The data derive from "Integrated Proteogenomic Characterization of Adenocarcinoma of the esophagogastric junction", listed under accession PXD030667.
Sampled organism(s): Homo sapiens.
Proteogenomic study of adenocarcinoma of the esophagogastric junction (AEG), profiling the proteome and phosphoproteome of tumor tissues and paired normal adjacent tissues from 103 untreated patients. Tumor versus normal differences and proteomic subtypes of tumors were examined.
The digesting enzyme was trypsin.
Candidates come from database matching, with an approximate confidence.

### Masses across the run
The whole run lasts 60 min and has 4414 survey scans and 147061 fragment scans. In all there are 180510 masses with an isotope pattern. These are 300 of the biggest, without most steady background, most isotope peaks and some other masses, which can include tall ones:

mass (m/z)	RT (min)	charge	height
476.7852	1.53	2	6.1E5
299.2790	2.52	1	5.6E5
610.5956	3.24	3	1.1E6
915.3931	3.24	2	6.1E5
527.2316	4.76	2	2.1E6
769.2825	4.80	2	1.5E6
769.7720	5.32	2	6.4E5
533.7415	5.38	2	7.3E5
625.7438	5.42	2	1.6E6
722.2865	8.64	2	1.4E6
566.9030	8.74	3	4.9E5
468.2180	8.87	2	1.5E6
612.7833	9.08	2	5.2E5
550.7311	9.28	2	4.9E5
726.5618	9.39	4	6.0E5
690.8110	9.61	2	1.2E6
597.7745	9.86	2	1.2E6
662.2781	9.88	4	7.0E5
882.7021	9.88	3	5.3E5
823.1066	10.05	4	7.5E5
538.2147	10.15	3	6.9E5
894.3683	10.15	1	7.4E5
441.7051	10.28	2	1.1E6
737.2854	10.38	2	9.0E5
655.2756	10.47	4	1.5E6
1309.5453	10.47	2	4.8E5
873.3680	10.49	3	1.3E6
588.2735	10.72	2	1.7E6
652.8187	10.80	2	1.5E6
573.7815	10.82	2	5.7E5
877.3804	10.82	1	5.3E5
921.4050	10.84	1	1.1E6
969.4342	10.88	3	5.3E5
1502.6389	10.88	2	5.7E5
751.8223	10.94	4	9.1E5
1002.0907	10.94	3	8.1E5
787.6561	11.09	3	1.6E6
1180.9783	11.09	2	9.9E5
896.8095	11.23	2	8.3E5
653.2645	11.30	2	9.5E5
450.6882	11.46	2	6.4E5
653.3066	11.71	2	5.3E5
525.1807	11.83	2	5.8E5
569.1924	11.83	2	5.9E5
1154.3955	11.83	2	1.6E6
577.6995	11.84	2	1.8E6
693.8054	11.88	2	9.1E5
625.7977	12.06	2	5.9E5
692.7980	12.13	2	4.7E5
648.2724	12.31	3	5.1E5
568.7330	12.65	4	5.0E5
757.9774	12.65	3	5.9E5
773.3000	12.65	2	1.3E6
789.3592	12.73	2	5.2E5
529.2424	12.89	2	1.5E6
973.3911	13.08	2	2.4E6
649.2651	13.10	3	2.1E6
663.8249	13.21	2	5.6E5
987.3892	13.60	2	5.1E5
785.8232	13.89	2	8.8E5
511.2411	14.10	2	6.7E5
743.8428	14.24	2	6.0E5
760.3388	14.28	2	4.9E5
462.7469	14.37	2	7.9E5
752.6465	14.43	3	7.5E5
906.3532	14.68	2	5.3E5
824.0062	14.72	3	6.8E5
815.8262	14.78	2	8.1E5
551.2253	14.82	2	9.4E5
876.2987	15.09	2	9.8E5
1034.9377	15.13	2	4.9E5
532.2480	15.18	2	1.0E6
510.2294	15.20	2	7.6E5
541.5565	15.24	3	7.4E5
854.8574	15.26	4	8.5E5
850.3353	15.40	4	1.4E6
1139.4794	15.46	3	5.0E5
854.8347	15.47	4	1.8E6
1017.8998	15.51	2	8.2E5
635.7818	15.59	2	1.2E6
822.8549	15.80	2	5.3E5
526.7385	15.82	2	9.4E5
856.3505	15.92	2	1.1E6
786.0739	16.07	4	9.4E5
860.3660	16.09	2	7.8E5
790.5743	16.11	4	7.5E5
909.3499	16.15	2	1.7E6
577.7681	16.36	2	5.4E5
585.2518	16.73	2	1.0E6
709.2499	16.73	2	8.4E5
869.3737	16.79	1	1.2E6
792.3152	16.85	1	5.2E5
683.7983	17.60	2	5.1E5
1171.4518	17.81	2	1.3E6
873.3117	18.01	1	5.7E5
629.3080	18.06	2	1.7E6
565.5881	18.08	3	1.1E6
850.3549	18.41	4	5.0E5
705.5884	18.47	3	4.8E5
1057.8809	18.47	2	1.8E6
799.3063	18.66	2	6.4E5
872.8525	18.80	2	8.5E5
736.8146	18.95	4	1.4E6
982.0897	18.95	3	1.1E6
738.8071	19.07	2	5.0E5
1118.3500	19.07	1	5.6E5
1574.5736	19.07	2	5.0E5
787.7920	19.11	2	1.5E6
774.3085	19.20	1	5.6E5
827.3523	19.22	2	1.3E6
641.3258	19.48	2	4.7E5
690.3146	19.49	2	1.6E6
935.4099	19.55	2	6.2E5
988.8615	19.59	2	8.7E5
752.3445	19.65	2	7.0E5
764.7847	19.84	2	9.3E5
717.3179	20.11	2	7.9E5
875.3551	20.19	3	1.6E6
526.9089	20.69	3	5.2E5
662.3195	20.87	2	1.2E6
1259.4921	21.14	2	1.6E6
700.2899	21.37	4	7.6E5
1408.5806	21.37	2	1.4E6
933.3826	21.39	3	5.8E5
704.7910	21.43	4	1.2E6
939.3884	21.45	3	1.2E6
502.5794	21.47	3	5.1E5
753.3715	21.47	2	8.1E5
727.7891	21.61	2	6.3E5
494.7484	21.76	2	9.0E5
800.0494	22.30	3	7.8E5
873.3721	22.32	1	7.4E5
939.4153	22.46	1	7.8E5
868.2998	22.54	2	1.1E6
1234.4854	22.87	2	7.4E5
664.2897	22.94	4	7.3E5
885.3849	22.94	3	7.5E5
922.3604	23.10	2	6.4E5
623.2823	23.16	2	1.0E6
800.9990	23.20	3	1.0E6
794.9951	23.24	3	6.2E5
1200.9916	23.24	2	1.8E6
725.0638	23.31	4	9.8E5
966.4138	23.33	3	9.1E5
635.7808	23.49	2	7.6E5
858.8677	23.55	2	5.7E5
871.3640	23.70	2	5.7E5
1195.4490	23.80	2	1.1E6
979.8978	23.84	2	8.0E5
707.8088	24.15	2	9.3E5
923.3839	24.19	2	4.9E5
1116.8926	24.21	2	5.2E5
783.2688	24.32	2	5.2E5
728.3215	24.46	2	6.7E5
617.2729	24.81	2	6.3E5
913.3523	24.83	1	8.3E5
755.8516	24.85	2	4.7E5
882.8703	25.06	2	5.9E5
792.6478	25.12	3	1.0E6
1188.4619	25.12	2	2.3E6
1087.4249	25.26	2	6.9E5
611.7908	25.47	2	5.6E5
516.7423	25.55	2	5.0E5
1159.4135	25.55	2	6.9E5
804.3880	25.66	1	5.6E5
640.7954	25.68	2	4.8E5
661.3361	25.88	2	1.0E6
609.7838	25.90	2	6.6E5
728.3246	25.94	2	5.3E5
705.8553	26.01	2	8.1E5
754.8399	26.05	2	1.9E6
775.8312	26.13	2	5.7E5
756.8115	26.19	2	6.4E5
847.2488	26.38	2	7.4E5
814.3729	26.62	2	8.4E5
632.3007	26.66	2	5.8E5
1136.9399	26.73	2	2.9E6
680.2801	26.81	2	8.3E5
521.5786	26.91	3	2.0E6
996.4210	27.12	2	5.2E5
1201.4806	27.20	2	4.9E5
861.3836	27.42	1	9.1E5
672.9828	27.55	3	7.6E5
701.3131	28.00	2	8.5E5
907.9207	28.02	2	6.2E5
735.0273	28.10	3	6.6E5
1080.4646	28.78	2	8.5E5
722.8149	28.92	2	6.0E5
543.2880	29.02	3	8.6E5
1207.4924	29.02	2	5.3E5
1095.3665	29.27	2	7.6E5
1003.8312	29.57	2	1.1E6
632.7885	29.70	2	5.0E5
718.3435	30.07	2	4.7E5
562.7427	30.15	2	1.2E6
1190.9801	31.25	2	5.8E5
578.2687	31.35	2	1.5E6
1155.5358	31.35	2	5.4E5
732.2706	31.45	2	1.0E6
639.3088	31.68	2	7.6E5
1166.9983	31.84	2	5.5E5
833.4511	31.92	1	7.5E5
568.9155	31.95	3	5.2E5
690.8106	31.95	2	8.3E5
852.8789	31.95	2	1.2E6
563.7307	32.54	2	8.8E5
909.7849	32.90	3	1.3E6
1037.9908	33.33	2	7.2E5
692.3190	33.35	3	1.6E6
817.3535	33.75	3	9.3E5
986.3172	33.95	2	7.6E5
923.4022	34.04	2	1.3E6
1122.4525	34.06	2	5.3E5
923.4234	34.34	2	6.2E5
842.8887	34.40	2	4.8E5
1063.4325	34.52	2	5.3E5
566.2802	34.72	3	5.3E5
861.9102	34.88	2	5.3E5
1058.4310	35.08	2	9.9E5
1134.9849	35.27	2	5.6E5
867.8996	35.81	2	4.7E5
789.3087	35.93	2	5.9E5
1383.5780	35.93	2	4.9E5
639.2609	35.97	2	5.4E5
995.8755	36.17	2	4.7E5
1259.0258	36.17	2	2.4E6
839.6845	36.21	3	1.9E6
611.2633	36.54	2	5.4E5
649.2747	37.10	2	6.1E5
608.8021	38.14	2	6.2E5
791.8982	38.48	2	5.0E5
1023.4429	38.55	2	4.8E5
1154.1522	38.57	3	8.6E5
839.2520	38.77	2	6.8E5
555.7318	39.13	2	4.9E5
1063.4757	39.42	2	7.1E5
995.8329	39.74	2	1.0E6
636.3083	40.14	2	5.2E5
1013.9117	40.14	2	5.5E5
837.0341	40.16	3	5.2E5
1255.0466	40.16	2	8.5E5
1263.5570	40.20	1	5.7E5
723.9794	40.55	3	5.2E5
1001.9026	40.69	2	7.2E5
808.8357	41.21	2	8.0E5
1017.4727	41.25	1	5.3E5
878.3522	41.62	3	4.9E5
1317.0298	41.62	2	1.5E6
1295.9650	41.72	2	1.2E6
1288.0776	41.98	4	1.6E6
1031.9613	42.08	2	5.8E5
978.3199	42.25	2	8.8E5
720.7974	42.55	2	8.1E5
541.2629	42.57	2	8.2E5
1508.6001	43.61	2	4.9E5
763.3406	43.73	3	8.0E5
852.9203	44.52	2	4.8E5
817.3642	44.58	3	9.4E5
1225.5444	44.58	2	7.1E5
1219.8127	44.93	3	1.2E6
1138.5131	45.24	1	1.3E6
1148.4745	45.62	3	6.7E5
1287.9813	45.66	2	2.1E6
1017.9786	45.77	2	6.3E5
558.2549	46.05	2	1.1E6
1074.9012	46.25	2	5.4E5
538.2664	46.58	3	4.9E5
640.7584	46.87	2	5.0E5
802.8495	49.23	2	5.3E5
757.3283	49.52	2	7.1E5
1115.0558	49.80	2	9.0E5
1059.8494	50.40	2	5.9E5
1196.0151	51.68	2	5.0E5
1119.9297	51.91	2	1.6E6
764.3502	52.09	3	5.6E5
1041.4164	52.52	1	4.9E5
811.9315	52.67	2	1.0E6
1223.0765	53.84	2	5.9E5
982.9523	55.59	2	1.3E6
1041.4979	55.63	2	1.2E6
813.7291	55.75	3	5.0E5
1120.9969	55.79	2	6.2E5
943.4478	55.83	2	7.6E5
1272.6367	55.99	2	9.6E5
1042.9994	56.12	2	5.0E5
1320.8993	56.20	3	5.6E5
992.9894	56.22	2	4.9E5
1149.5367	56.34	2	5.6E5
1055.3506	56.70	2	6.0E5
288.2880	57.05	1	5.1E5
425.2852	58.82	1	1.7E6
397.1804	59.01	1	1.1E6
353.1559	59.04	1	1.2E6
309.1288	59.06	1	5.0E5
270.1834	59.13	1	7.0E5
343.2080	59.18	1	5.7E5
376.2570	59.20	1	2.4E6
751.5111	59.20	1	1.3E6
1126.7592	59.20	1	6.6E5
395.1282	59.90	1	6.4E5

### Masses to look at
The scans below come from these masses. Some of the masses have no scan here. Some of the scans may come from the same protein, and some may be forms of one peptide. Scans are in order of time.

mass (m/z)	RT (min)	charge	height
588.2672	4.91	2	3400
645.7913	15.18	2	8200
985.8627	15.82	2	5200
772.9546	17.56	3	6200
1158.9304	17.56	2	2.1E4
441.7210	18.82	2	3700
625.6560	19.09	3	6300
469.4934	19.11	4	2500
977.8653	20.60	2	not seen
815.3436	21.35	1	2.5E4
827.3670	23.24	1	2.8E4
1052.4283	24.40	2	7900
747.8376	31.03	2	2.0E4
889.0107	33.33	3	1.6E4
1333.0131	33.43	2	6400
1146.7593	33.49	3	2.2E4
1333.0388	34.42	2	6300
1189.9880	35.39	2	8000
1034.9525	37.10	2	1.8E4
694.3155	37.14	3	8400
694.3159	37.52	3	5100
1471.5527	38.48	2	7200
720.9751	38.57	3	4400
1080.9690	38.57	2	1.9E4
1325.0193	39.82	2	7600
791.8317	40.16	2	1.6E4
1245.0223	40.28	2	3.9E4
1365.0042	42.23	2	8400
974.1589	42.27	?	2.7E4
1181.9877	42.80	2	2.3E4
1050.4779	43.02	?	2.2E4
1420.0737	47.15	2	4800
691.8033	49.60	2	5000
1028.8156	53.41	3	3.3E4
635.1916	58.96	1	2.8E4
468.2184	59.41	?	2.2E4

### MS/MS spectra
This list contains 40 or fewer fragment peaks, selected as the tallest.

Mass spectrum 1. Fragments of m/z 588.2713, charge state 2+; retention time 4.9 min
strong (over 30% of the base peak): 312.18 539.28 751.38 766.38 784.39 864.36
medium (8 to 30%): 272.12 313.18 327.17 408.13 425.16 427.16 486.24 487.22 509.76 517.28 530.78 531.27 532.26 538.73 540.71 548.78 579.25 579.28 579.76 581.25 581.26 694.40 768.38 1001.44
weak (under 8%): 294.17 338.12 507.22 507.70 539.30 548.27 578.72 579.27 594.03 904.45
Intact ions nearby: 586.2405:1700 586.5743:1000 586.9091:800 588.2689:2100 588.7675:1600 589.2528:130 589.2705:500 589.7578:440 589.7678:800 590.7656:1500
Matches: unidentified

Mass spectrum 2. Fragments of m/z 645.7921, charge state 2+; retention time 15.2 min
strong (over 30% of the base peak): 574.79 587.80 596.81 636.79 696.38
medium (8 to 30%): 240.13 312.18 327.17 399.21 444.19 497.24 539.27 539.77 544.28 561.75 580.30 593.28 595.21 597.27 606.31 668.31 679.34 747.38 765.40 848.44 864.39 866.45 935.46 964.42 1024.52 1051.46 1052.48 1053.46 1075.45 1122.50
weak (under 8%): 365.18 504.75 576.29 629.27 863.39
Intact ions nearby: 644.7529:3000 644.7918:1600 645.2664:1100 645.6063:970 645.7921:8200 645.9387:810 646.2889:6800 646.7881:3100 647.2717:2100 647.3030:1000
Matches:
1) PAASTS[Phospho]PSLSHR, probability 0.99
From: Microtubule-associated protein 1B (MAP1B, P46821)
Peak annotations: {"y2+ +HR": 312.18, "y3+ +S": 399.21, "y6+ +PSL": 696.38, "y7+ +S[Phospho]": 863.39, "y8+ +T": 964.42, "y9+ +S": 1051.46, "y10+ +A": 1122.50, "y10++": 561.75, "y11++ +A": 597.27, "b3+ +PAA": 240.13, "b4+ +S": 327.17, "b6+ +TS[Phospho]": 595.21, "y6-NH3+": 679.34, "y7-H3PO4+": 765.40, "y8-H3PO4+": 866.45, "y10-H3PO4+": 1024.52, "b6-H3PO4+": 497.24, "parent-H3PO4++": 596.81, "parent-H2O++": 636.79}

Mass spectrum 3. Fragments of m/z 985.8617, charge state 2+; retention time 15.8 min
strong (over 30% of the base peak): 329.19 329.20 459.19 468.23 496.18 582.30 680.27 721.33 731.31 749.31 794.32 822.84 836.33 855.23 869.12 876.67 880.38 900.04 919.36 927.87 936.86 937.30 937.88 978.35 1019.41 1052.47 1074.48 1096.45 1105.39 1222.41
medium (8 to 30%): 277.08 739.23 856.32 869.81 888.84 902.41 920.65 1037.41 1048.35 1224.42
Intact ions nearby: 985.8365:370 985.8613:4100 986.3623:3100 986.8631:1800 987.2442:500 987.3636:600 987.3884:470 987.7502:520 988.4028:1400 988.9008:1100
Matches:
1) M[Oxidation]ETVSNASSS[Phospho]SNPSS[Phospho]PGR, probability 0.50
2) M[Oxidation]ETVSNASSSS[Phospho]NPSS[Phospho]PGR, probability 0.20
3) M[Oxidation]ETVSNASS[Phospho]SSNPSS[Phospho]PGR, probability 0.10
4) M[Oxidation]ETVSNASSS[Phospho]SNPS[Phospho]SPGR, probability 0.05
5) something else, probability 0.15
From: Sister chromatid cohesion protein PDS5 homolog B (PDS5B, Q9NTI5)
Peak annotations, taking the likeliest candidate: {"y3+ +PGR": 329.19, "y4+ +S[Phospho]": 496.18, "y6+ +PS": 680.27, "y7+ +N": 794.32, "y9+ +S[Phospho]S": 1048.35, "y11+ +SS": 1222.41, "b2+ +M[Oxidation]E": 277.08, "b7+": 749.31, "b8+ +S": 836.33, "y6-H3PO4+": 582.30, "y10-H3PO4+": 1037.41, "b4-H2O+": 459.19, "b7-H2O+": 731.31, "parent-H3PO4++": 936.86}

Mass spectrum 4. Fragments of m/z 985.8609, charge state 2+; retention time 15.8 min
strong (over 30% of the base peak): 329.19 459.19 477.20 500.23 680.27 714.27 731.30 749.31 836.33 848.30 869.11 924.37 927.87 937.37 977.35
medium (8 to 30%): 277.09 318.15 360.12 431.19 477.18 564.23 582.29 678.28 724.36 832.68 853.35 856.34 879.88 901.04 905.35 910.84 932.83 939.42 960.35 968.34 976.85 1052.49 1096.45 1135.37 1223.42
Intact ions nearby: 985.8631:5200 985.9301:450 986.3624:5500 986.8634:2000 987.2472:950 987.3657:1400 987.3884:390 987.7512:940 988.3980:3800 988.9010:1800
Matches:
1) M[Oxidation]ETVSNASS[Phospho]SSNPSS[Phospho]PGR, probability 0.50
2) M[Oxidation]ETVSNASSS[Phospho]SNPSS[Phospho]PGR, probability 0.20
3) M[Oxidation]ETVSNASSSS[Phospho]NPSS[Phospho]PGR, probability 0.15
4) M[Oxidation]ETVSNAS[Phospho]SSSNPSS[Phospho]PGR, probability 0.05
From: Sister chromatid cohesion protein PDS5 homolog B (PDS5B, Q9NTI5)
Peak annotations, taking the likeliest candidate: {"y3+ +PGR": 329.19, "y6+ +PSS[Phospho]": 680.27, "y10+": 1135.37, "b2+ +M[Oxidation]E": 277.09, "b4+ +TV": 477.20, "b5+ +S": 564.23, "b6+ +N": 678.28, "b7+ +A": 749.31, "b8+ +S": 836.33, "y6-H3PO4+": 582.29, "b3-H2O+": 360.12, "b4-H2O+": 459.19, "b7-H2O+": 731.30, "b9-H3PO4+": 905.35, "parent-H2O++": 976.85, "parent-NH3++": 977.35}

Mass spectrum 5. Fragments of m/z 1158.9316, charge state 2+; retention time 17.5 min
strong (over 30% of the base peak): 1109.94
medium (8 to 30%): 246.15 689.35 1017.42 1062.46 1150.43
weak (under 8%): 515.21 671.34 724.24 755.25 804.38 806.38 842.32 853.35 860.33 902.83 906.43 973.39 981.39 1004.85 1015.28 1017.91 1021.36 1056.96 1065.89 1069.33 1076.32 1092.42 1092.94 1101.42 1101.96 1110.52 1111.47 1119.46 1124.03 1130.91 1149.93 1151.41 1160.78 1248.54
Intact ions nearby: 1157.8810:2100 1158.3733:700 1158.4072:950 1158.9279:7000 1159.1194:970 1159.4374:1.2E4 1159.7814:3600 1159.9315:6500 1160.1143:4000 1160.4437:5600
Matches:
1) GEAEQS[Phospho]EEEADEEDKAEDAR, probability 0.90
From: Microtubule-associated protein 1B (MAP1B, P46821)
Peak annotations: {"y2+ +AR": 246.15, "y6+": 689.35, "y7+ +D": 804.38, "y9+ +EE": 1062.46, "y11+ +AD": 1248.54, "y18++": 1065.89, "b5+": 515.21, "b9+": 1069.33, "y6-H2O+": 671.34, "y17-H3PO4++": 981.39, "y17-H2O++": 1021.36, "b8-H3PO4+": 842.32, "parent-H3PO4++": 1109.94, "parent-H2O++": 1149.93, "parent-NH3++": 1150.43}

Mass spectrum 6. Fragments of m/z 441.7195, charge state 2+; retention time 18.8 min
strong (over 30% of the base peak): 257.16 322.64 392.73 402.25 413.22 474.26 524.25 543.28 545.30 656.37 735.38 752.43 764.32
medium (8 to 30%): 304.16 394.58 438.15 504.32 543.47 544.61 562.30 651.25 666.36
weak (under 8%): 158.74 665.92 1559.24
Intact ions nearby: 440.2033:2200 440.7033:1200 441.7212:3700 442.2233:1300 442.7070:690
Matches:
1) FFTQPDK, probability 0.35
2) something else, probability 0.65
From: Sister chromatid cohesion protein PDS5 homolog B (PDS5B, Q9NTI5), if the peptide is right
Peak annotations: {"y6+": 735.38, "b4+": 524.25}

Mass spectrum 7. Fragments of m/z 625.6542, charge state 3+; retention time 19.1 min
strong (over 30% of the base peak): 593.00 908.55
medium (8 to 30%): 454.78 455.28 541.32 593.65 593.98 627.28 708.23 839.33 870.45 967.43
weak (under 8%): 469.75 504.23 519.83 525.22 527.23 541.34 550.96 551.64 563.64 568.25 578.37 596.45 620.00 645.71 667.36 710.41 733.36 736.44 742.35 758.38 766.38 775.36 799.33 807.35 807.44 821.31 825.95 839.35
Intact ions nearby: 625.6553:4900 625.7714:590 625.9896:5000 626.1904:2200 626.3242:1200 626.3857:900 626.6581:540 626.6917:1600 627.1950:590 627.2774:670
Matches:
1) ADS[Phospho]RESLKPAAKPLPSK, probability 0.70
2) ADSRES[Phospho]LKPAAKPLPSK, probability 0.20
From: Microtubule-associated protein 1B (MAP1B, P46821)
Peak annotations, taking the likeliest candidate: {"y5+": 541.34, "y9+": 908.55, "y9++": 454.78, "y15+++": 563.64, "b7+": 839.33, "b8+ +K": 967.43, "b10++ +PA": 568.25, "b6-H2O+": 708.23, "b7-H2O+": 821.31, "b13-H3PO4++": 667.36, "parent-H3PO4+++": 593.00, "parent-NH3+++": 620.00, "int. PAAKPL": 578.37}

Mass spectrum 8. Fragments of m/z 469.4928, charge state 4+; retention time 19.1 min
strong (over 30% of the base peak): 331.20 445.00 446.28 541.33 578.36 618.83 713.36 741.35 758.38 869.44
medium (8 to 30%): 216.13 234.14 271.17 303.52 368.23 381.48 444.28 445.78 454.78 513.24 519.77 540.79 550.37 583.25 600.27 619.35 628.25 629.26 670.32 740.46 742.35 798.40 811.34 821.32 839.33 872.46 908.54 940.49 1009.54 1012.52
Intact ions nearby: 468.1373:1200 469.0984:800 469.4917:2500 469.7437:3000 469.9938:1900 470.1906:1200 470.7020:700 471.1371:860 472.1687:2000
Matches:
1) ADS[Phospho]RESLKPAAKPLPSK, probability 0.45
2) ADSRES[Phospho]LKPAAKPLPSK, probability 0.45
From: Microtubule-associated protein 1B (MAP1B, P46821)
Peak annotations, taking the likeliest candidate: {"y3+ +PSK": 331.20, "y4+ +L": 444.28, "y5+ +P": 541.33, "y5++": 271.17, "y7+ +AK": 740.46, "y9+ +PA": 908.54, "y9++": 454.78, "y9+++": 303.52, "b7+": 839.33, "y2-H2O+": 216.13, "y9-H2O++": 445.78, "y9-NH3++": 446.28, "b7-H3PO4+": 741.35, "b7-H2O+": 821.32, "b8-H3PO4+": 869.44, "b12-H3PO4++": 618.83, "parent-H3PO4++++": 445.00, "int. PAAKPL": 578.36}

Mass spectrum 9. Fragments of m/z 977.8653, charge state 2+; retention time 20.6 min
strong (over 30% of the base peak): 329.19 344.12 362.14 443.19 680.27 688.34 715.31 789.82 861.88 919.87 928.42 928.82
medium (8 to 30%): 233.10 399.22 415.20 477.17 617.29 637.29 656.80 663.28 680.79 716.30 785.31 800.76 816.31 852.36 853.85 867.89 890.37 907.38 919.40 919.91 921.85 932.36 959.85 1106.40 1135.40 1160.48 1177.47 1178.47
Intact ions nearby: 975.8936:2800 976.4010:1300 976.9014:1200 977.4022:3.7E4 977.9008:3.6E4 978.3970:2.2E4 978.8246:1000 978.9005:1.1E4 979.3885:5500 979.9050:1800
Matches:
1) METVSNAS[Phospho]SSSNPSS[Phospho]PGR, probability 0.20
2) METVS[Phospho]NASSSSNPSS[Phospho]PGR, probability 0.10
3) METVSNASS[Phospho]SSNPSS[Phospho]PGR, probability 0.10
4) something else, probability 0.60
From: Sister chromatid cohesion protein PDS5 homolog B (PDS5B, Q9NTI5), if the peptide is right
Peak annotations, taking the likeliest candidate: {"y3+ +PGR": 329.19, "y6+ +PSS[Phospho]": 680.27, "b3+ +MET": 362.14, "b3-H2O+": 344.12, "b4-H2O+": 443.19, "b7-H2O+": 715.31, "b7-NH3+": 716.30, "b12-H3PO4+": 1177.47, "a2+": 233.10, "b12-H3PO4+ isotope": 1178.47}

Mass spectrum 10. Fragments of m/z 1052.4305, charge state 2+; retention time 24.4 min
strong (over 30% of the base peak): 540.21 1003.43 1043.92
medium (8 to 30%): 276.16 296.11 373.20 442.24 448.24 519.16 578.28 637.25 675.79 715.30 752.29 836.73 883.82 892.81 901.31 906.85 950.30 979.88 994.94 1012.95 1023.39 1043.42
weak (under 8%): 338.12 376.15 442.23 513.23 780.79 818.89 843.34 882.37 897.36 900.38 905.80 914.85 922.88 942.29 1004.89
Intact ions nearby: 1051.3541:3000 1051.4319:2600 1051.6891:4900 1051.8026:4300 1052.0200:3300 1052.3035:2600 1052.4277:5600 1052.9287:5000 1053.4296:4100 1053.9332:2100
Matches:
1) TTRT[Phospho]PDTSTYC[Carbamidomethyl]YETAEK, probability 0.55
2) T[Phospho]TRTPDTSTYC[Carbamidomethyl]YETAEK, probability 0.15
3) TT[Phospho]RTPDTSTYC[Carbamidomethyl]YETAEK, probability 0.15
From: Microtubule-associated protein 1B (MAP1B, P46821)
Peak annotations, taking the likeliest candidate: {"y2+ +EK": 276.16, "y4+ +TA": 448.24, "y7+ +C[Carbamidomethyl]YE": 900.38, "b4+": 540.21, "b6+ +PD": 752.29, "b15++": 914.85, "y7-H2O+": 882.37, "b4-H3PO4+": 442.24, "b9-H2O+": 1023.39, "b12-H3PO4++": 715.30, "parent-H3PO4++": 1003.43, "parent-H2O++": 1043.42, "parent-NH3++": 1043.92, "int. RT[Phospho]": 338.12}

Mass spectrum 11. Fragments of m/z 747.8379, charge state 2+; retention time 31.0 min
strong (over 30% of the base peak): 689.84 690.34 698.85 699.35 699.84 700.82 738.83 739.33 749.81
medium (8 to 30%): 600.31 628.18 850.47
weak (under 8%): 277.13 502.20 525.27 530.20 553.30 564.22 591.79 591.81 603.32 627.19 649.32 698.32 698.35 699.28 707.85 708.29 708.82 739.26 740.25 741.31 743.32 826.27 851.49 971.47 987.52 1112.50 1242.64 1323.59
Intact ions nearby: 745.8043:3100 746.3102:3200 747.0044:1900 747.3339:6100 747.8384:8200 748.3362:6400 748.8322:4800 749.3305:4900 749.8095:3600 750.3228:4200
Matches:
1) QS[Phospho]PDHPTVGAGVLH, probability 0.80
2) something else, probability 0.20
From: Microtubule-associated protein 1B (MAP1B, P46821), if the peptide is right
Peak annotations: {"y6+": 553.30, "y9+ +PTV": 850.47, "y10+ +H": 987.52, "y12++ +PD": 600.31, "b11++": 564.22, "b5-H2O+": 627.19, "b5-NH3+": 628.18, "b7-NH3+": 826.27, "parent-H3PO4++": 698.85, "parent-H2O++": 738.83, "parent-NH3++": 739.33, "parent-H3PO4++ isotope": 699.35}

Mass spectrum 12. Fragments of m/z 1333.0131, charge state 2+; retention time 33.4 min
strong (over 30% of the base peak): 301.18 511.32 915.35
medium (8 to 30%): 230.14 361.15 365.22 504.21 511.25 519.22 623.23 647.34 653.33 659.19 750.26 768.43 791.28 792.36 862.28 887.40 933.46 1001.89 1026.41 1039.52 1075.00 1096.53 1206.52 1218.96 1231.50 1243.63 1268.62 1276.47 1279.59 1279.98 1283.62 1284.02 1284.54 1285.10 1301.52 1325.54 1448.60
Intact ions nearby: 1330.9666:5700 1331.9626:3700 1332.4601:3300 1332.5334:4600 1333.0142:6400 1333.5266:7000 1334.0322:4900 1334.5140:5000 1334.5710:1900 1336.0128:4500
Matches:
1) LDSSEMDHS[Phospho]ENEDYTM[Oxidation]SSPLPGK, probability 0.80
2) something else, probability 0.20
From: Sister chromatid cohesion protein PDS5 homolog B (PDS5B, Q9NTI5), if the peptide is right
Peak annotations: {"y3+ +PGK": 301.18, "y5+ +PL": 511.32, "y9+": 933.46, "y10+ +Y": 1096.53, "y17++": 1001.89, "y21++": 1218.96, "y22++ +D": 1276.47, "b8+": 915.35, "y8-CH4SO+": 768.43, "parent-H3PO4++": 1284.02}

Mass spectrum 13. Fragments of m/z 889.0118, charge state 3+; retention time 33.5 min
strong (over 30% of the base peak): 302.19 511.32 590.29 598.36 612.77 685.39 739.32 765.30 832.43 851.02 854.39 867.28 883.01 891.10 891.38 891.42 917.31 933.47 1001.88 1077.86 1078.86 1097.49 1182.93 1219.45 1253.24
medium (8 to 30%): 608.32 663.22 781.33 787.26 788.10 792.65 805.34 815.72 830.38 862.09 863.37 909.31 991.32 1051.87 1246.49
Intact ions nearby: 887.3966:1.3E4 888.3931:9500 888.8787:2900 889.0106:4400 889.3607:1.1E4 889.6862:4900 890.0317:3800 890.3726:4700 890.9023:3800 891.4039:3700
Matches:
1) LDSSEMDHS[Phospho]ENEDYTM[Oxidation]SSPLPGK, probability 0.40
2) LDSS[Phospho]EMDHSENEDYTM[Oxidation]SSPLPGK, probability 0.20
3) LDS[Phospho]SEMDHSENEDYTM[Oxidation]SSPLPGK, probability 0.15
4) LDSSEMDHSENEDY[Phospho]TM[Oxidation]SSPLPGK, probability 0.10
From: Sister chromatid cohesion protein PDS5 homolog B (PDS5B, Q9NTI5)
Peak annotations, taking the likeliest candidate: {"y5+": 511.32, "y6+ +S": 598.36, "y7+ +S": 685.39, "y8+ +M[Oxidation]": 832.43, "y9+ +T": 933.47, "y17++": 1001.88, "b11++": 663.22, "b15++": 917.31, "b18++ +M[Oxidation]SS": 1077.86, "b20++ +PL": 1182.93, "parent-H2O+++": 883.01}

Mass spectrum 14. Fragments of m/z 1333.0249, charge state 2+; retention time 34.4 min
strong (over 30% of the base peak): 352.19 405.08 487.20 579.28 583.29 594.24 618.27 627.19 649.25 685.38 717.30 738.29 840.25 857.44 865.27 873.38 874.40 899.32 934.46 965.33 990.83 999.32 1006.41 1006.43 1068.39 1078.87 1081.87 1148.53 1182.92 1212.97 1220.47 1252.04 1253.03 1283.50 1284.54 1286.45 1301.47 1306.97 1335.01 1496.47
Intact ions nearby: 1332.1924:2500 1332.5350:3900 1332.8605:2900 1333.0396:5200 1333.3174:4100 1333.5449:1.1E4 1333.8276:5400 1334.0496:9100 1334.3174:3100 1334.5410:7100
Matches:
1) LDSSEMDHSENEDY[Phospho]TM[Oxidation]SSPLPGK, probability 0.20
2) LDSSEMDHS[Phospho]ENEDYTM[Oxidation]SSPLPGK, probability 0.15
3) LDS[Phospho]SEMDHSENEDYTM[Oxidation]SSPLPGK, probability 0.10
4) LDSS[Phospho]EMDHSENEDYTM[Oxidation]SSPLPGK, probability 0.10
5) something else, probability 0.45
From: Sister chromatid cohesion protein PDS5 homolog B (PDS5B, Q9NTI5), if the peptide is right
Peak annotations, taking the likeliest candidate: {"y7+": 685.38, "b16++": 990.83, "b20++": 1182.92}

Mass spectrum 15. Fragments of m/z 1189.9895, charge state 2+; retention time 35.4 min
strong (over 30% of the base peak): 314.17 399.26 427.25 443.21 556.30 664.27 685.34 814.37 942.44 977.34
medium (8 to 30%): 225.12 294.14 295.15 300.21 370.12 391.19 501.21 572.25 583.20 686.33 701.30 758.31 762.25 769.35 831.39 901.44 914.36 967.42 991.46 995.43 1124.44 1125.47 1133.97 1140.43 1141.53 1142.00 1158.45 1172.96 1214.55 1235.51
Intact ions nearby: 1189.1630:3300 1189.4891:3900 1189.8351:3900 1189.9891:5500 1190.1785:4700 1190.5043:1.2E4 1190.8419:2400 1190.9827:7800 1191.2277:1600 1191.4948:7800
Matches:
1) IAELEEEQSQGSTTNS[Phospho]DWM[Oxidation]K, probability 0.95
From: Microtubule-associated protein 1B (MAP1B, P46821)
Peak annotations: {"y2+ +M[Oxidation]K": 294.14, "y5+ +S[Phospho]DW": 762.25, "y7+ +TN": 977.34, "b3+ +IAE": 314.17, "b4+ +L": 427.25, "b5+ +E": 556.30, "b6+ +E": 685.34, "b7+ +E": 814.37, "b8+ +Q": 942.44, "b11+ +SQG": 1214.55, "y5-H3PO4+": 664.27, "y19-H2O++": 1124.44, "a4+": 399.26, "int. AELE": 443.21, "int. ELEE": 501.21}

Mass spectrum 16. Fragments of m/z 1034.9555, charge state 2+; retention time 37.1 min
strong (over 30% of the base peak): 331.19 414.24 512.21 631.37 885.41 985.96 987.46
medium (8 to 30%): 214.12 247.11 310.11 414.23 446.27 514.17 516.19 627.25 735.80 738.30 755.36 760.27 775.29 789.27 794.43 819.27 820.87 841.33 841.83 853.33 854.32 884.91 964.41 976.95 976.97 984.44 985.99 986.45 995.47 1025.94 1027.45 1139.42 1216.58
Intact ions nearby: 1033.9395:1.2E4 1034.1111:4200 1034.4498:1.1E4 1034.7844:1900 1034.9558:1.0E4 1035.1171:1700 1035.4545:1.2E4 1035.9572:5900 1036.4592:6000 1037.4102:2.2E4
Matches:
1) TTKT[Phospho]PEDGDYSYEIIEK, probability 0.99
From: Microtubule-associated protein 1B (MAP1B, P46821)
Peak annotations: {"y5+": 631.37, "y6+ +Y": 794.43, "y10+": 1216.58, "y16++": 984.44, "b3+ +TTK": 331.19, "b4+ +T[Phospho]": 512.21, "b6+ +PE": 738.30, "b7+ +D": 853.33, "y14-H3PO4++": 820.87, "y15-H3PO4++": 884.91, "b4-H3PO4+": 414.24, "b7-H3PO4+": 755.36, "b13-H2O++": 775.29, "parent-H3PO4++": 985.96, "parent-H2O++": 1025.94, "y15-H3PO4++ isotope": 885.41}

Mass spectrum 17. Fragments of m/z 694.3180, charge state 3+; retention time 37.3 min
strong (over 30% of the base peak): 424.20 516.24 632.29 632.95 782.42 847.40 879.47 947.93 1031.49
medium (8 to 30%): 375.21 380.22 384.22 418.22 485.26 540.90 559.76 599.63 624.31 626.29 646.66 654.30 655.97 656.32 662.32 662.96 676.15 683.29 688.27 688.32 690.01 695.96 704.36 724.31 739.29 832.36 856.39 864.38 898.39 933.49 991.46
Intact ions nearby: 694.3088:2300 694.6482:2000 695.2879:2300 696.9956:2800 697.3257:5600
Matches:
1) VSPSKS[Phospho]PSLSPSPPS[Phospho]PLEK, probability 0.60
2) VSPSKSPS[Phospho]LSPSPPS[Phospho]PLEK, probability 0.10
3) VSPS[Phospho]KSPSLSPSPPS[Phospho]PLEK, probability 0.10
4) VSPSKSPSLS[Phospho]PSPPS[Phospho]PLEK, probability 0.05
5) something else, probability 0.15
From: Microtubule-associated protein 1B (MAP1B, P46821)
Peak annotations, taking the likeliest candidate: {"y7+": 847.40, "y7++": 424.20, "y9+ +PS": 1031.49, "y9++": 516.24, "y10++ +S": 559.76, "y17++": 947.93, "y17+++": 632.29, "y18++ +S": 991.46, "y7-H3PO4++": 375.21, "y9-H3PO4+": 933.49, "b8-H2O+": 832.36, "parent-H2O+++": 688.32}

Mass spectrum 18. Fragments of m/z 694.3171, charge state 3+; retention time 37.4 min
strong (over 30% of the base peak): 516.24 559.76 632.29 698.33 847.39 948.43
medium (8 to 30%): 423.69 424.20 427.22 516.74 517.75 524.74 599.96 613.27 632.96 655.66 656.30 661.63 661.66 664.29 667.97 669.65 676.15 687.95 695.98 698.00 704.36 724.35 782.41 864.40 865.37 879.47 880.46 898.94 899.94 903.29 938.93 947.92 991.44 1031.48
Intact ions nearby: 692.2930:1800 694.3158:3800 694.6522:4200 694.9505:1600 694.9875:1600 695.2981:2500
Matches:
1) VSPSKS[Phospho]PSLSPSPPS[Phospho]PLEK, probability 0.50
2) VSPSKSPS[Phospho]LSPSPPS[Phospho]PLEK, probability 0.15
3) VSPSKSPSLS[Phospho]PSPPS[Phospho]PLEK, probability 0.10
4) VSPS[Phospho]KSPSLSPSPPS[Phospho]PLEK, probability 0.10
5) something else, probability 0.15
From: Microtubule-associated protein 1B (MAP1B, P46821)
Peak annotations, taking the likeliest candidate: {"y7+": 847.39, "y7++": 424.20, "y9+ +PS": 1031.48, "y9++": 516.24, "y10++ +S": 559.76, "y17++": 947.92, "y17+++": 632.29, "y18++ +S": 991.44, "y17-H3PO4++": 898.94, "y17-H2O++": 938.93, "b10-H2O++": 516.74, "parent-H3PO4+++": 661.66}

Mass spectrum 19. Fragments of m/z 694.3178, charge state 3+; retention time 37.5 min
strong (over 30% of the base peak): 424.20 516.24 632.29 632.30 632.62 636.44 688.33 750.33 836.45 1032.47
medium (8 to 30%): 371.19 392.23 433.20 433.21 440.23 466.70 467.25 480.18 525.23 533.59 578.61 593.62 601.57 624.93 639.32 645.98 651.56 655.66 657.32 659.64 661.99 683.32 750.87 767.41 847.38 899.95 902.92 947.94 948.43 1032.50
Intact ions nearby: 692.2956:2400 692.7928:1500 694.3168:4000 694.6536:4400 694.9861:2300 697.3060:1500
Matches:
1) VSPSKS[Phospho]PSLSPSPPS[Phospho]PLEK, probability 0.30
2) VS[Phospho]PSKSPSLSPSPPS[Phospho]PLEK, probability 0.25
3) VSPSKSPS[Phospho]LSPSPPS[Phospho]PLEK, probability 0.20
4) VSPS[Phospho]KSPSLSPSPPS[Phospho]PLEK, probability 0.05
5) something else, probability 0.20
From: Microtubule-associated protein 1B (MAP1B, P46821)
Peak annotations, taking the likeliest candidate: {"y6+": 750.33, "y7+ +P": 847.38, "y7++": 424.20, "y9++ +PS": 516.24, "y17++": 947.94, "y17+++": 632.29, "b4+": 371.19, "y8-H3PO4+": 836.45, "y9-H3PO4++": 467.25, "b10-H2O+": 1032.47, "b13-H2O++": 657.32, "parent-H2O+++": 688.33}

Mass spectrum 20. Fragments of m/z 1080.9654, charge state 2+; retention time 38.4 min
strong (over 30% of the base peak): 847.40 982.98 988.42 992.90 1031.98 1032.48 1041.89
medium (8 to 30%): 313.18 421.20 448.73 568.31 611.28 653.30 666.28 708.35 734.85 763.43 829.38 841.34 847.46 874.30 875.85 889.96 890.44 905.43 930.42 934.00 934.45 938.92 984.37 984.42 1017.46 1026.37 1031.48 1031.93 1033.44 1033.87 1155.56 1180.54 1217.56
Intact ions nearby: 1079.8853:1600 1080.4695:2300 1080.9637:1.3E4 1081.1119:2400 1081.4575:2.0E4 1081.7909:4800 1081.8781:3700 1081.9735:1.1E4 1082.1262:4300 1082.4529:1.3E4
Matches:
1) VSPSKS[Phospho]PSLS[Phospho]PSPPS[Phospho]PLEK, probability 0.40
2) something else, probability 0.60
From: Microtubule-associated protein 1B (MAP1B, P46821), if the peptide is right
Peak annotations: {"y5+": 653.30, "y7+ +PP": 847.40, "y9+ +PS": 1031.48, "b6+": 666.28, "y7-H2O+": 829.38, "y17-H3PO4++": 938.92, "b6-H3PO4+": 568.31, "b10-H3PO4+": 1032.48, "parent-H3PO4++": 1031.98}

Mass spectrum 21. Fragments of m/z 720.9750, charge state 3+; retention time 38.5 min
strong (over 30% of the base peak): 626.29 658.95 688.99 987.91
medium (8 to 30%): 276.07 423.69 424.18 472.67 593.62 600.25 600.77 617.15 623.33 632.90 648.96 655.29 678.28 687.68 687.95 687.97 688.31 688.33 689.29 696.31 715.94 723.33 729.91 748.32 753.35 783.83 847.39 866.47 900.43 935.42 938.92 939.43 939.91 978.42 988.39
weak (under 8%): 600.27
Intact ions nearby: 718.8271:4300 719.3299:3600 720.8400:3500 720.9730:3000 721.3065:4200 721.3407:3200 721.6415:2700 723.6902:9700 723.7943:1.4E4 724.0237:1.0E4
Matches: unknown

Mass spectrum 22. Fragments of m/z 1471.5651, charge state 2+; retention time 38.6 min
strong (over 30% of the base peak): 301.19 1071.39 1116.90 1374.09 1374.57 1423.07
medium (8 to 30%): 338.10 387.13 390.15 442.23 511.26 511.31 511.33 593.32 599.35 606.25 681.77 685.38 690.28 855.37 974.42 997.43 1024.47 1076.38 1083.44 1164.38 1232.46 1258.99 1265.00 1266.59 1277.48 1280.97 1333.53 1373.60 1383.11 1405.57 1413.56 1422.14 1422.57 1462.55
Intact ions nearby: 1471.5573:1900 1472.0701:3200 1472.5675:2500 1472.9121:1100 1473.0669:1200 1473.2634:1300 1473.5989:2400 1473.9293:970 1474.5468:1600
Matches:
1) GRLDS[Phospho]SEMDHS[Phospho]ENEDYTMSSPLPGK, probability 0.20
2) GRLDS[Phospho]SEMDHSENEDYTMSS[Phospho]PLPGK, probability 0.15
3) GRLDS[Phospho]SEMDHSENEDYT[Phospho]MSSPLPGK, probability 0.10
4) GRLDSS[Phospho]EMDHS[Phospho]ENEDYTMSSPLPGK, probability 0.10
5) something else, probability 0.45
From: Sister chromatid cohesion protein PDS5 homolog B (PDS5B, Q9NTI5), if the peptide is right
Peak annotations, taking the likeliest candidate: {"y3+ +PGK": 301.19, "y5+ +PL": 511.33, "y7+ +SS": 685.38, "b4+": 442.23, "b9+": 1071.39, "b5-H3PO4+": 511.26, "b11-H3PO4+": 1277.48, "b19-NH3++": 1164.38, "parent-H3PO4++": 1422.57, "parent-H2O++": 1462.55}

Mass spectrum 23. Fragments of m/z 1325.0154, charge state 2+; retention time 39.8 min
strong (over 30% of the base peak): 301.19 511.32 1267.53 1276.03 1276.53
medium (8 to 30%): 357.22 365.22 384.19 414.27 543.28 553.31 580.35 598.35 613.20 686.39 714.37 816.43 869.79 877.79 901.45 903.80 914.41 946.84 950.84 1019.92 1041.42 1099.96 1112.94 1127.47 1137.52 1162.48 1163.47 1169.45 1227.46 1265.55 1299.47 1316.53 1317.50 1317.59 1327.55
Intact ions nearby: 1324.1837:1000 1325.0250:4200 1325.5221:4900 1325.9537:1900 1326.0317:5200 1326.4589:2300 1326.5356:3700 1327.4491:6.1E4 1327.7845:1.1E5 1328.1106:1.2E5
Matches:
1) LDS[Phospho]SEMDHSENEDYTMSSPLPGK, probability 0.45
2) LDSSEMDHS[Phospho]ENEDYTMSSPLPGK, probability 0.25
3) LDSS[Phospho]EMDHSENEDYTMSSPLPGK, probability 0.15
4) something else, probability 0.15
From: Sister chromatid cohesion protein PDS5 homolog B (PDS5B, Q9NTI5)
Peak annotations, taking the likeliest candidate: {"y3+ +PGK": 301.19, "y4+ +L": 414.27, "y5+ +P": 511.32, "y6+ +S": 598.35, "y8+ +MS": 816.43, "y20++": 1127.47, "y6-H2O+": 580.35, "b11-H3PO4+": 1227.46, "parent-H3PO4++": 1276.03, "parent-NH3++": 1316.53, "int. PLPG": 365.22, "parent-H3PO4++ isotope": 1276.53}

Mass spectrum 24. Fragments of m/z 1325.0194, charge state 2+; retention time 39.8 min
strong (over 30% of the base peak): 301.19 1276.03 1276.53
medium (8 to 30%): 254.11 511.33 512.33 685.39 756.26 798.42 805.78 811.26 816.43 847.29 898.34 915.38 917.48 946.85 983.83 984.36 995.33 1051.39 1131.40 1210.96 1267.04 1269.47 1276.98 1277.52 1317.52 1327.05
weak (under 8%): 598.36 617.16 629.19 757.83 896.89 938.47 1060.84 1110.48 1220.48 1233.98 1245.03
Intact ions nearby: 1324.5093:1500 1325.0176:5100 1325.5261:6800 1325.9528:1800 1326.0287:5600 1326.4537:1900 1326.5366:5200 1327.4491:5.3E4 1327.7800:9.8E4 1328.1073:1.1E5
Matches:
1) LDSS[Phospho]EMDHSENEDYTMSSPLPGK, probability 0.35
2) LDS[Phospho]SEMDHSENEDYTMSSPLPGK, probability 0.25
3) LDSSEMDHS[Phospho]ENEDYTMSSPLPGK, probability 0.25
4) something else, probability 0.15
From: Sister chromatid cohesion protein PDS5 homolog B (PDS5B, Q9NTI5)
Peak annotations, taking the likeliest candidate: {"y3+ +PGK": 301.19, "y5+ +PL": 511.33, "y6+ +S": 598.36, "y7+ +S": 685.39, "y8+ +M": 816.43, "y9+ +T": 917.48, "b8+": 995.33, "y8-H2O+": 798.42, "parent-H3PO4++": 1276.03, "parent-H3PO4++ isotope": 1276.53}

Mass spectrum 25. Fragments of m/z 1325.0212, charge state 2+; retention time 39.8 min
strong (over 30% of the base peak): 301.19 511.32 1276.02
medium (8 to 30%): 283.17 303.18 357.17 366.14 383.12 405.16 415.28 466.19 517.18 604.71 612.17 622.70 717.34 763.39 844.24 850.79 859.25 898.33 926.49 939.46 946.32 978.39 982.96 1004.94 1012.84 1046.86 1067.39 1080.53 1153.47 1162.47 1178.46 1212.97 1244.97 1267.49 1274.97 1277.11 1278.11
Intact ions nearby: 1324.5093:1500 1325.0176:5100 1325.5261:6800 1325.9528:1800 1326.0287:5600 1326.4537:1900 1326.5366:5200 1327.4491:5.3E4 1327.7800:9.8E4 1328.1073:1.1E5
Matches:
1) LDSSEMDHS[Phospho]ENEDYTMSSPLPGK, probability 0.25
2) LDSSEMDHSENEDYTMSS[Phospho]PLPGK, probability 0.15
3) LDSS[Phospho]EMDHSENEDYTMSSPLPGK, probability 0.05
4) LDS[Phospho]SEMDHSENEDYTMSSPLPGK, probability 0.05
5) something else, probability 0.50
From: Sister chromatid cohesion protein PDS5 homolog B (PDS5B, Q9NTI5), if the peptide is right
Peak annotations, taking the likeliest candidate: {"y3+ +PGK": 301.19, "y5+ +PL": 511.32, "y10+": 1080.53, "parent-H3PO4++": 1276.02}

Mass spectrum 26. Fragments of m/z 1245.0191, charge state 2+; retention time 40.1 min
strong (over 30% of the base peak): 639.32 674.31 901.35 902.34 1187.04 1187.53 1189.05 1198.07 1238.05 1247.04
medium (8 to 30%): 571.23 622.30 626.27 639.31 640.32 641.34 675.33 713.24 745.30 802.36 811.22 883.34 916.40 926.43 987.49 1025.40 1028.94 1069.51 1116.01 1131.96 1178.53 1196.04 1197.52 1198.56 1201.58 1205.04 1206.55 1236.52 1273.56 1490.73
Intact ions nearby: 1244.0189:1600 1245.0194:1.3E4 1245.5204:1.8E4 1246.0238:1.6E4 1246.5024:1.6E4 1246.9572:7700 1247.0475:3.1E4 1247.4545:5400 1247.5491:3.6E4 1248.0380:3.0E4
Matches:
1) TATC[Carbamidomethyl]HSSSS[Phospho]PPIDAASAEPYGFR, probability 0.50
2) TATC[Carbamidomethyl]HSSS[Phospho]SPPIDAASAEPYGFR, probability 0.25
3) TATC[Carbamidomethyl]HS[Phospho]SSSPPIDAASAEPYGFR, probability 0.05
4) TATC[Carbamidomethyl]HSS[Phospho]SSPPIDAASAEPYGFR, probability 0.05
From: Microtubule-associated protein 1B (MAP1B, P46821)
Peak annotations, taking the likeliest candidate: {"y5+": 639.32, "y8+ +SAE": 926.43, "y14+": 1490.73, "y17++ +SSS[Phospho]": 916.40, "b5+": 571.23, "b7+ +SS": 745.30, "y5-NH3+": 622.30, "b9-H3PO4+": 901.35, "parent-H3PO4++": 1196.04, "parent-NH3++": 1236.52}

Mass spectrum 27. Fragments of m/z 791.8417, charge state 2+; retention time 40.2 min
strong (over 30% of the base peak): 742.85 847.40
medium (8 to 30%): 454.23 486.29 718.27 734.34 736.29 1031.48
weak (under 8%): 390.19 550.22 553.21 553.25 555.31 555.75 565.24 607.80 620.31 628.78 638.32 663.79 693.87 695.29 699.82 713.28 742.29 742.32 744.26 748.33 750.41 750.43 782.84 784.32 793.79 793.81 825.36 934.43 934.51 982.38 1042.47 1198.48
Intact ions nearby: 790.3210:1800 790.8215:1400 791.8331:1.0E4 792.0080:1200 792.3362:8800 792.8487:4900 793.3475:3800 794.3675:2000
Matches:
1) SPSLS[Phospho]PSPPS[Phospho]PLEK, probability 0.90
From: Microtubule-associated protein 1B (MAP1B, P46821)
Peak annotations: {"y4+": 486.29, "y7+ +PPS[Phospho]": 847.40, "y8+ +S": 934.43, "y9+ +P": 1031.48, "y10+ +S[Phospho]": 1198.48, "y13++ +PSL": 748.33, "b7+": 736.29, "y5-H3PO4+": 555.31, "b5-H3PO4+": 454.23, "b7-H3PO4+": 638.32, "b7-H2O+": 718.27, "parent-H3PO4++": 742.85, "parent-H2O++": 782.84}

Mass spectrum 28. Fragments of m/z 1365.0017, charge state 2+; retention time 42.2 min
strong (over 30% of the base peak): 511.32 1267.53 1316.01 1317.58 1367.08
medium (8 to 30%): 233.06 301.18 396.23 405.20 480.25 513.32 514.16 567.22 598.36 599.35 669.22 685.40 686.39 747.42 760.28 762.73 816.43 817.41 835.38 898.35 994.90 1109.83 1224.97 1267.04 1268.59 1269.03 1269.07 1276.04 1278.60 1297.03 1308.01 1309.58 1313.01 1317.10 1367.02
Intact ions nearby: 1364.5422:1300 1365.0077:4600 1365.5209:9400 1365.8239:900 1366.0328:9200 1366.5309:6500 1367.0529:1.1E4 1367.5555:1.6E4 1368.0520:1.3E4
Matches:
1) LDSS[Phospho]EMDHS[Phospho]ENEDYTMSSPLPGK, probability 0.25
2) LDS[Phospho]SEMDHS[Phospho]ENEDYTMSSPLPGK, probability 0.20
3) LDSS[Phospho]EMDHSENEDYT[Phospho]MSSPLPGK, probability 0.10
4) LDS[Phospho]SEMDHSENEDYT[Phospho]MSSPLPGK, probability 0.10
5) something else, probability 0.35
From: Sister chromatid cohesion protein PDS5 homolog B (PDS5B, Q9NTI5), if the peptide is right
Peak annotations, taking the likeliest candidate: {"y3+ +PGK": 301.18, "y5+ +PL": 511.32, "y6+ +S": 598.36, "y7+ +S": 685.40, "y8+ +M": 816.43, "b18++": 1109.83, "b7-H3PO4+": 760.28, "parent-H3PO4++": 1316.01}

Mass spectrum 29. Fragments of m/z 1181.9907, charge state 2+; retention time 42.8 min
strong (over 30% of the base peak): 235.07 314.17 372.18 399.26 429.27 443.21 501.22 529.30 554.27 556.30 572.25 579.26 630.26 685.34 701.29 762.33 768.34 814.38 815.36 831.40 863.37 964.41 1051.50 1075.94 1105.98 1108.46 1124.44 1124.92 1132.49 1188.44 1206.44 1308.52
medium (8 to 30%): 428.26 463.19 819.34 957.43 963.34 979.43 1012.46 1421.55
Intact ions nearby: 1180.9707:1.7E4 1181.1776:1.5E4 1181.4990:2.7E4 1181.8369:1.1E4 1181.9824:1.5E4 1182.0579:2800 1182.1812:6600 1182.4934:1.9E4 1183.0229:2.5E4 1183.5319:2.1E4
Against scan 15, this peptide measures about 16.00 Da lighter. Recurring here: scan 15's b3+, b5+, b6+ and b7+.
Matches:
1) IAELEEEQSQGSTTNS[Phospho]DWMK, probability 0.95
From: Microtubule-associated protein 1B (MAP1B, P46821)
Peak annotations: {"y4+": 579.26, "y10+": 1206.44, "y12+ +SQ": 1421.55, "b3+ +IAE": 314.17, "b5+ +LE": 556.30, "b6+ +E": 685.34, "b7+ +E": 814.38, "y6-H3PO4+": 762.33, "y7-H3PO4+": 863.37, "y8-H3PO4+": 964.41, "y10-H3PO4+": 1108.46, "y10-H2O+": 1188.44, "b9-NH3+": 1012.46, "int. ELE": 372.18, "int. AELE": 443.21}

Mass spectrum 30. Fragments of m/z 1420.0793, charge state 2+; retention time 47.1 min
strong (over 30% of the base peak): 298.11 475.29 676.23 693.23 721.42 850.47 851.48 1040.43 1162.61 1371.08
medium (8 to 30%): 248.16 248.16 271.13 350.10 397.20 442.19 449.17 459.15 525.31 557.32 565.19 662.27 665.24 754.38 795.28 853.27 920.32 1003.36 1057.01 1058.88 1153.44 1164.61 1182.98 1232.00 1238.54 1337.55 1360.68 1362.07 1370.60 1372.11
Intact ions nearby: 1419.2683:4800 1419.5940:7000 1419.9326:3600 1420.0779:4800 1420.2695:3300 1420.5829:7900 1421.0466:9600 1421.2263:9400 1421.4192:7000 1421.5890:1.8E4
Matches:
1) DVM[Oxidation]SDETNNEETES[Phospho]PSQEFVNITK, probability 0.85
2) something else, probability 0.15
From: Microtubule-associated protein 1B (MAP1B, P46821)
Peak annotations: {"y2+ +TK": 248.16, "y4+ +NI": 475.29, "y6+ +FV": 721.42, "y7+ +E": 850.47, "y10+ +PSQ": 1162.61, "b4+": 449.17, "b6+ +DE": 693.23, "y5-NH3+": 557.32, "y12-H3PO4+": 1360.68, "a6+": 665.24, "parent-H3PO4++": 1371.08, "int. M[Oxidation]SD": 350.10, "int. PSQE": 442.19}

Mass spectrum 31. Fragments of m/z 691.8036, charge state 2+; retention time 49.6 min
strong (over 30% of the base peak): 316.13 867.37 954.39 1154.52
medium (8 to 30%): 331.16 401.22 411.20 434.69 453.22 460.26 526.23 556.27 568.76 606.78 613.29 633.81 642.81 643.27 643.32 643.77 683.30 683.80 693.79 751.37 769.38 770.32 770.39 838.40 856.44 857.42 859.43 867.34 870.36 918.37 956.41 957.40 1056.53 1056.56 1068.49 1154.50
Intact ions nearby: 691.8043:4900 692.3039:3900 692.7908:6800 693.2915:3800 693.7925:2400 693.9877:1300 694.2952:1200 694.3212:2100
Matches:
1) PMSISPPDFS[Phospho]PK, probability 0.99
From: Microtubule-associated protein 1B (MAP1B, P46821)
Peak annotations: {"y6+": 770.32, "y7+ +P": 867.37, "y8+ +S": 954.39, "y10+ +SI": 1154.52, "y11++ +M": 643.27, "b3+ +PMS": 316.13, "b6+ +ISP": 613.29, "y4-H3PO4+": 460.26, "y7-H3PO4+": 769.38, "y10-H3PO4+": 1056.53, "y10-H2O++": 568.76, "b4-H2O+": 411.20, "parent-H3PO4++": 642.81, "parent-NH3++": 683.30, "y11++ isotope": 643.77}

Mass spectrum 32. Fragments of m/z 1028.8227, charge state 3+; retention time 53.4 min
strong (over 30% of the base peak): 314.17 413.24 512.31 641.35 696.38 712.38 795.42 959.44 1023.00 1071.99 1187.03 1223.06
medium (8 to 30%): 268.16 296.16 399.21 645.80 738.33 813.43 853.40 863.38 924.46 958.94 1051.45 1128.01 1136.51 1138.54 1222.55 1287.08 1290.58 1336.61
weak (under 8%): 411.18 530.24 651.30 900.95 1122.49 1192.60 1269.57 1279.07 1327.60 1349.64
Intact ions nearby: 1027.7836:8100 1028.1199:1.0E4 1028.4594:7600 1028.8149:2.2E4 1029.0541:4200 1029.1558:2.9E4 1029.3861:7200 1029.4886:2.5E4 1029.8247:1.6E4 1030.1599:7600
Against scan 2, the neutral mass is about 1793.88 Da heavier. The peaks in common include that scan's y3+, y6+, y7+, y9+ and y10+.
Matches:
1) [Acetyl]-ATVVVEATEPEPSGSIANPAASTS[Phospho]PSLSHR, probability 0.95
From: Microtubule-associated protein 1B (MAP1B, P46821)
Peak annotations: {"y3+ +SHR": 399.21, "y6+ +PSL": 696.38, "y7+ +S[Phospho]": 863.38, "y9+ +ST": 1051.45, "y10+ +A": 1122.49, "y12+ +PA": 1290.58, "y12++": 645.80, "y14++ +AN": 738.33, "y19++": 958.94, "y21++ +PE": 1071.99, "y22++ +E": 1136.51, "y23++ +T": 1187.03, "y24++ +A": 1222.55, "y25++ +E": 1287.08, "y26++ +V": 1336.61, "b3+ +[Acetyl]-ATV": 314.17, "b4+ +V": 413.24, "b5+ +V": 512.31, "b6+ +E": 641.35, "b7+ +A": 712.38, "b8+ +T": 813.43, "y12-H3PO4+": 1192.60, "y21-H3PO4++": 1023.00, "y22-NH3++": 1128.01, "y26-H2O++": 1327.60, "b3-H2O+": 296.16, "b8-H2O+": 795.42, "b9-H2O+": 924.46, "y24++ isotope": 1223.06}

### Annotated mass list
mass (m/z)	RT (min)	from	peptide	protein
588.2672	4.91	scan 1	unassigned	-
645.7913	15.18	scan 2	PAASTS[Phospho]PSLSHR	MAP1B
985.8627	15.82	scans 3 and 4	M[Oxidation]ETVSNASSS[Phospho]SNPSS[Phospho]PGR (site uncertain)	PDS5B
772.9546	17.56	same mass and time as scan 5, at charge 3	GEAEQS[Phospho]EEEADEEDKAEDAR	MAP1B
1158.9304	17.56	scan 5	GEAEQS[Phospho]EEEADEEDKAEDAR	MAP1B
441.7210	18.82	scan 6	FFTQPDK (only a guess)	PDS5B, if the peptide is right
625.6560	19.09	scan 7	ADS[Phospho]RESLKPAAKPLPSK (site uncertain)	MAP1B
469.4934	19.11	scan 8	ADS[Phospho]RESLKPAAKPLPSK (site uncertain)	MAP1B
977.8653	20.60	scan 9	METVSNAS[Phospho]SSSNPSS[Phospho]PGR (only a guess)	PDS5B, if the peptide is right
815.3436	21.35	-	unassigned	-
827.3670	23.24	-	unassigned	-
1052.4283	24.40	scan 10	TTRT[Phospho]PDTSTYC[Carbamidomethyl]YETAEK (site uncertain)	MAP1B
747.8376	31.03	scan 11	QS[Phospho]PDHPTVGAGVLH (uncertain)	MAP1B, if the peptide is right
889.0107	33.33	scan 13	LDSSEMDHS[Phospho]ENEDYTM[Oxidation]SSPLPGK (site uncertain)	PDS5B
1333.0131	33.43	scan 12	LDSSEMDHS[Phospho]ENEDYTM[Oxidation]SSPLPGK (uncertain)	PDS5B, if the peptide is right
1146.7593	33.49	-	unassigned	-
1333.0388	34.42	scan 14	LDSSEMDHSENEDY[Phospho]TM[Oxidation]SSPLPGK (only a guess)	PDS5B, if the peptide is right
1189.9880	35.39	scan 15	IAELEEEQSQGSTTNS[Phospho]DWM[Oxidation]K	MAP1B
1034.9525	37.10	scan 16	TTKT[Phospho]PEDGDYSYEIIEK	MAP1B
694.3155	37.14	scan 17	VSPSKS[Phospho]PSLSPSPPS[Phospho]PLEK (site uncertain)	MAP1B
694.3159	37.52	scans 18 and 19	VSPSKS[Phospho]PSLSPSPPS[Phospho]PLEK (site uncertain)	MAP1B
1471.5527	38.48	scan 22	GRLDS[Phospho]SEMDHS[Phospho]ENEDYTMSSPLPGK (only a guess)	PDS5B, if the peptide is right
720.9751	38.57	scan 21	unassigned	-
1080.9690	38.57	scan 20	VSPSKS[Phospho]PSLS[Phospho]PSPPS[Phospho]PLEK (only a guess)	MAP1B, if the peptide is right
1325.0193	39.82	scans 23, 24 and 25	LDS[Phospho]SEMDHSENEDYTMSSPLPGK (site uncertain)	PDS5B
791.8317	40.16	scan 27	SPSLS[Phospho]PSPPS[Phospho]PLEK	MAP1B
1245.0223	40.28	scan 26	TATC[Carbamidomethyl]HSSSS[Phospho]PPIDAASAEPYGFR (site uncertain)	MAP1B
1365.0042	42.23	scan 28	LDSS[Phospho]EMDHS[Phospho]ENEDYTMSSPLPGK (only a guess)	PDS5B, if the peptide is right
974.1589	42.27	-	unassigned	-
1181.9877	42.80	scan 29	IAELEEEQSQGSTTNS[Phospho]DWMK	MAP1B
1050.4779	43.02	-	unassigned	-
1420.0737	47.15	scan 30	DVM[Oxidation]SDETNNEETES[Phospho]PSQEFVNITK	MAP1B
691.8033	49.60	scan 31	PMSISPPDFS[Phospho]PK	MAP1B
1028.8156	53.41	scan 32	[Acetyl]-ATVVVEATEPEPSGSIANPAASTS[Phospho]PSLSHR	MAP1B
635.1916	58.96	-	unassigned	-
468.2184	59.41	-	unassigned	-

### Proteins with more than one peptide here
- Scans 2, 5, 7, 8, 10, 15, 16, 17, 18, 19, 26, 27, 29, 30, 31 and 32: 12 peptides of Microtubule-associated protein 1B (MAP1B, P46821). These scans cover residues 2-31, 328-347, 539-555, 1011-1030, 1141-1164, 1251-1269, 1616-1627, 1811-1833, 1929-1945 and 2031-2047 of its 2468 residues. Scans 11 and 20 may belong here too.
- Scans 3, 4, 13, 23 and 24: 2 peptides of Sister chromatid cohesion protein PDS5 homolog B (PDS5B, Q9NTI5). These scans cover residues 1152-1169 and 1174-1196 of its 1447 residues. Scans 6, 9, 12, 14, 22, 25 and 28 may belong here too.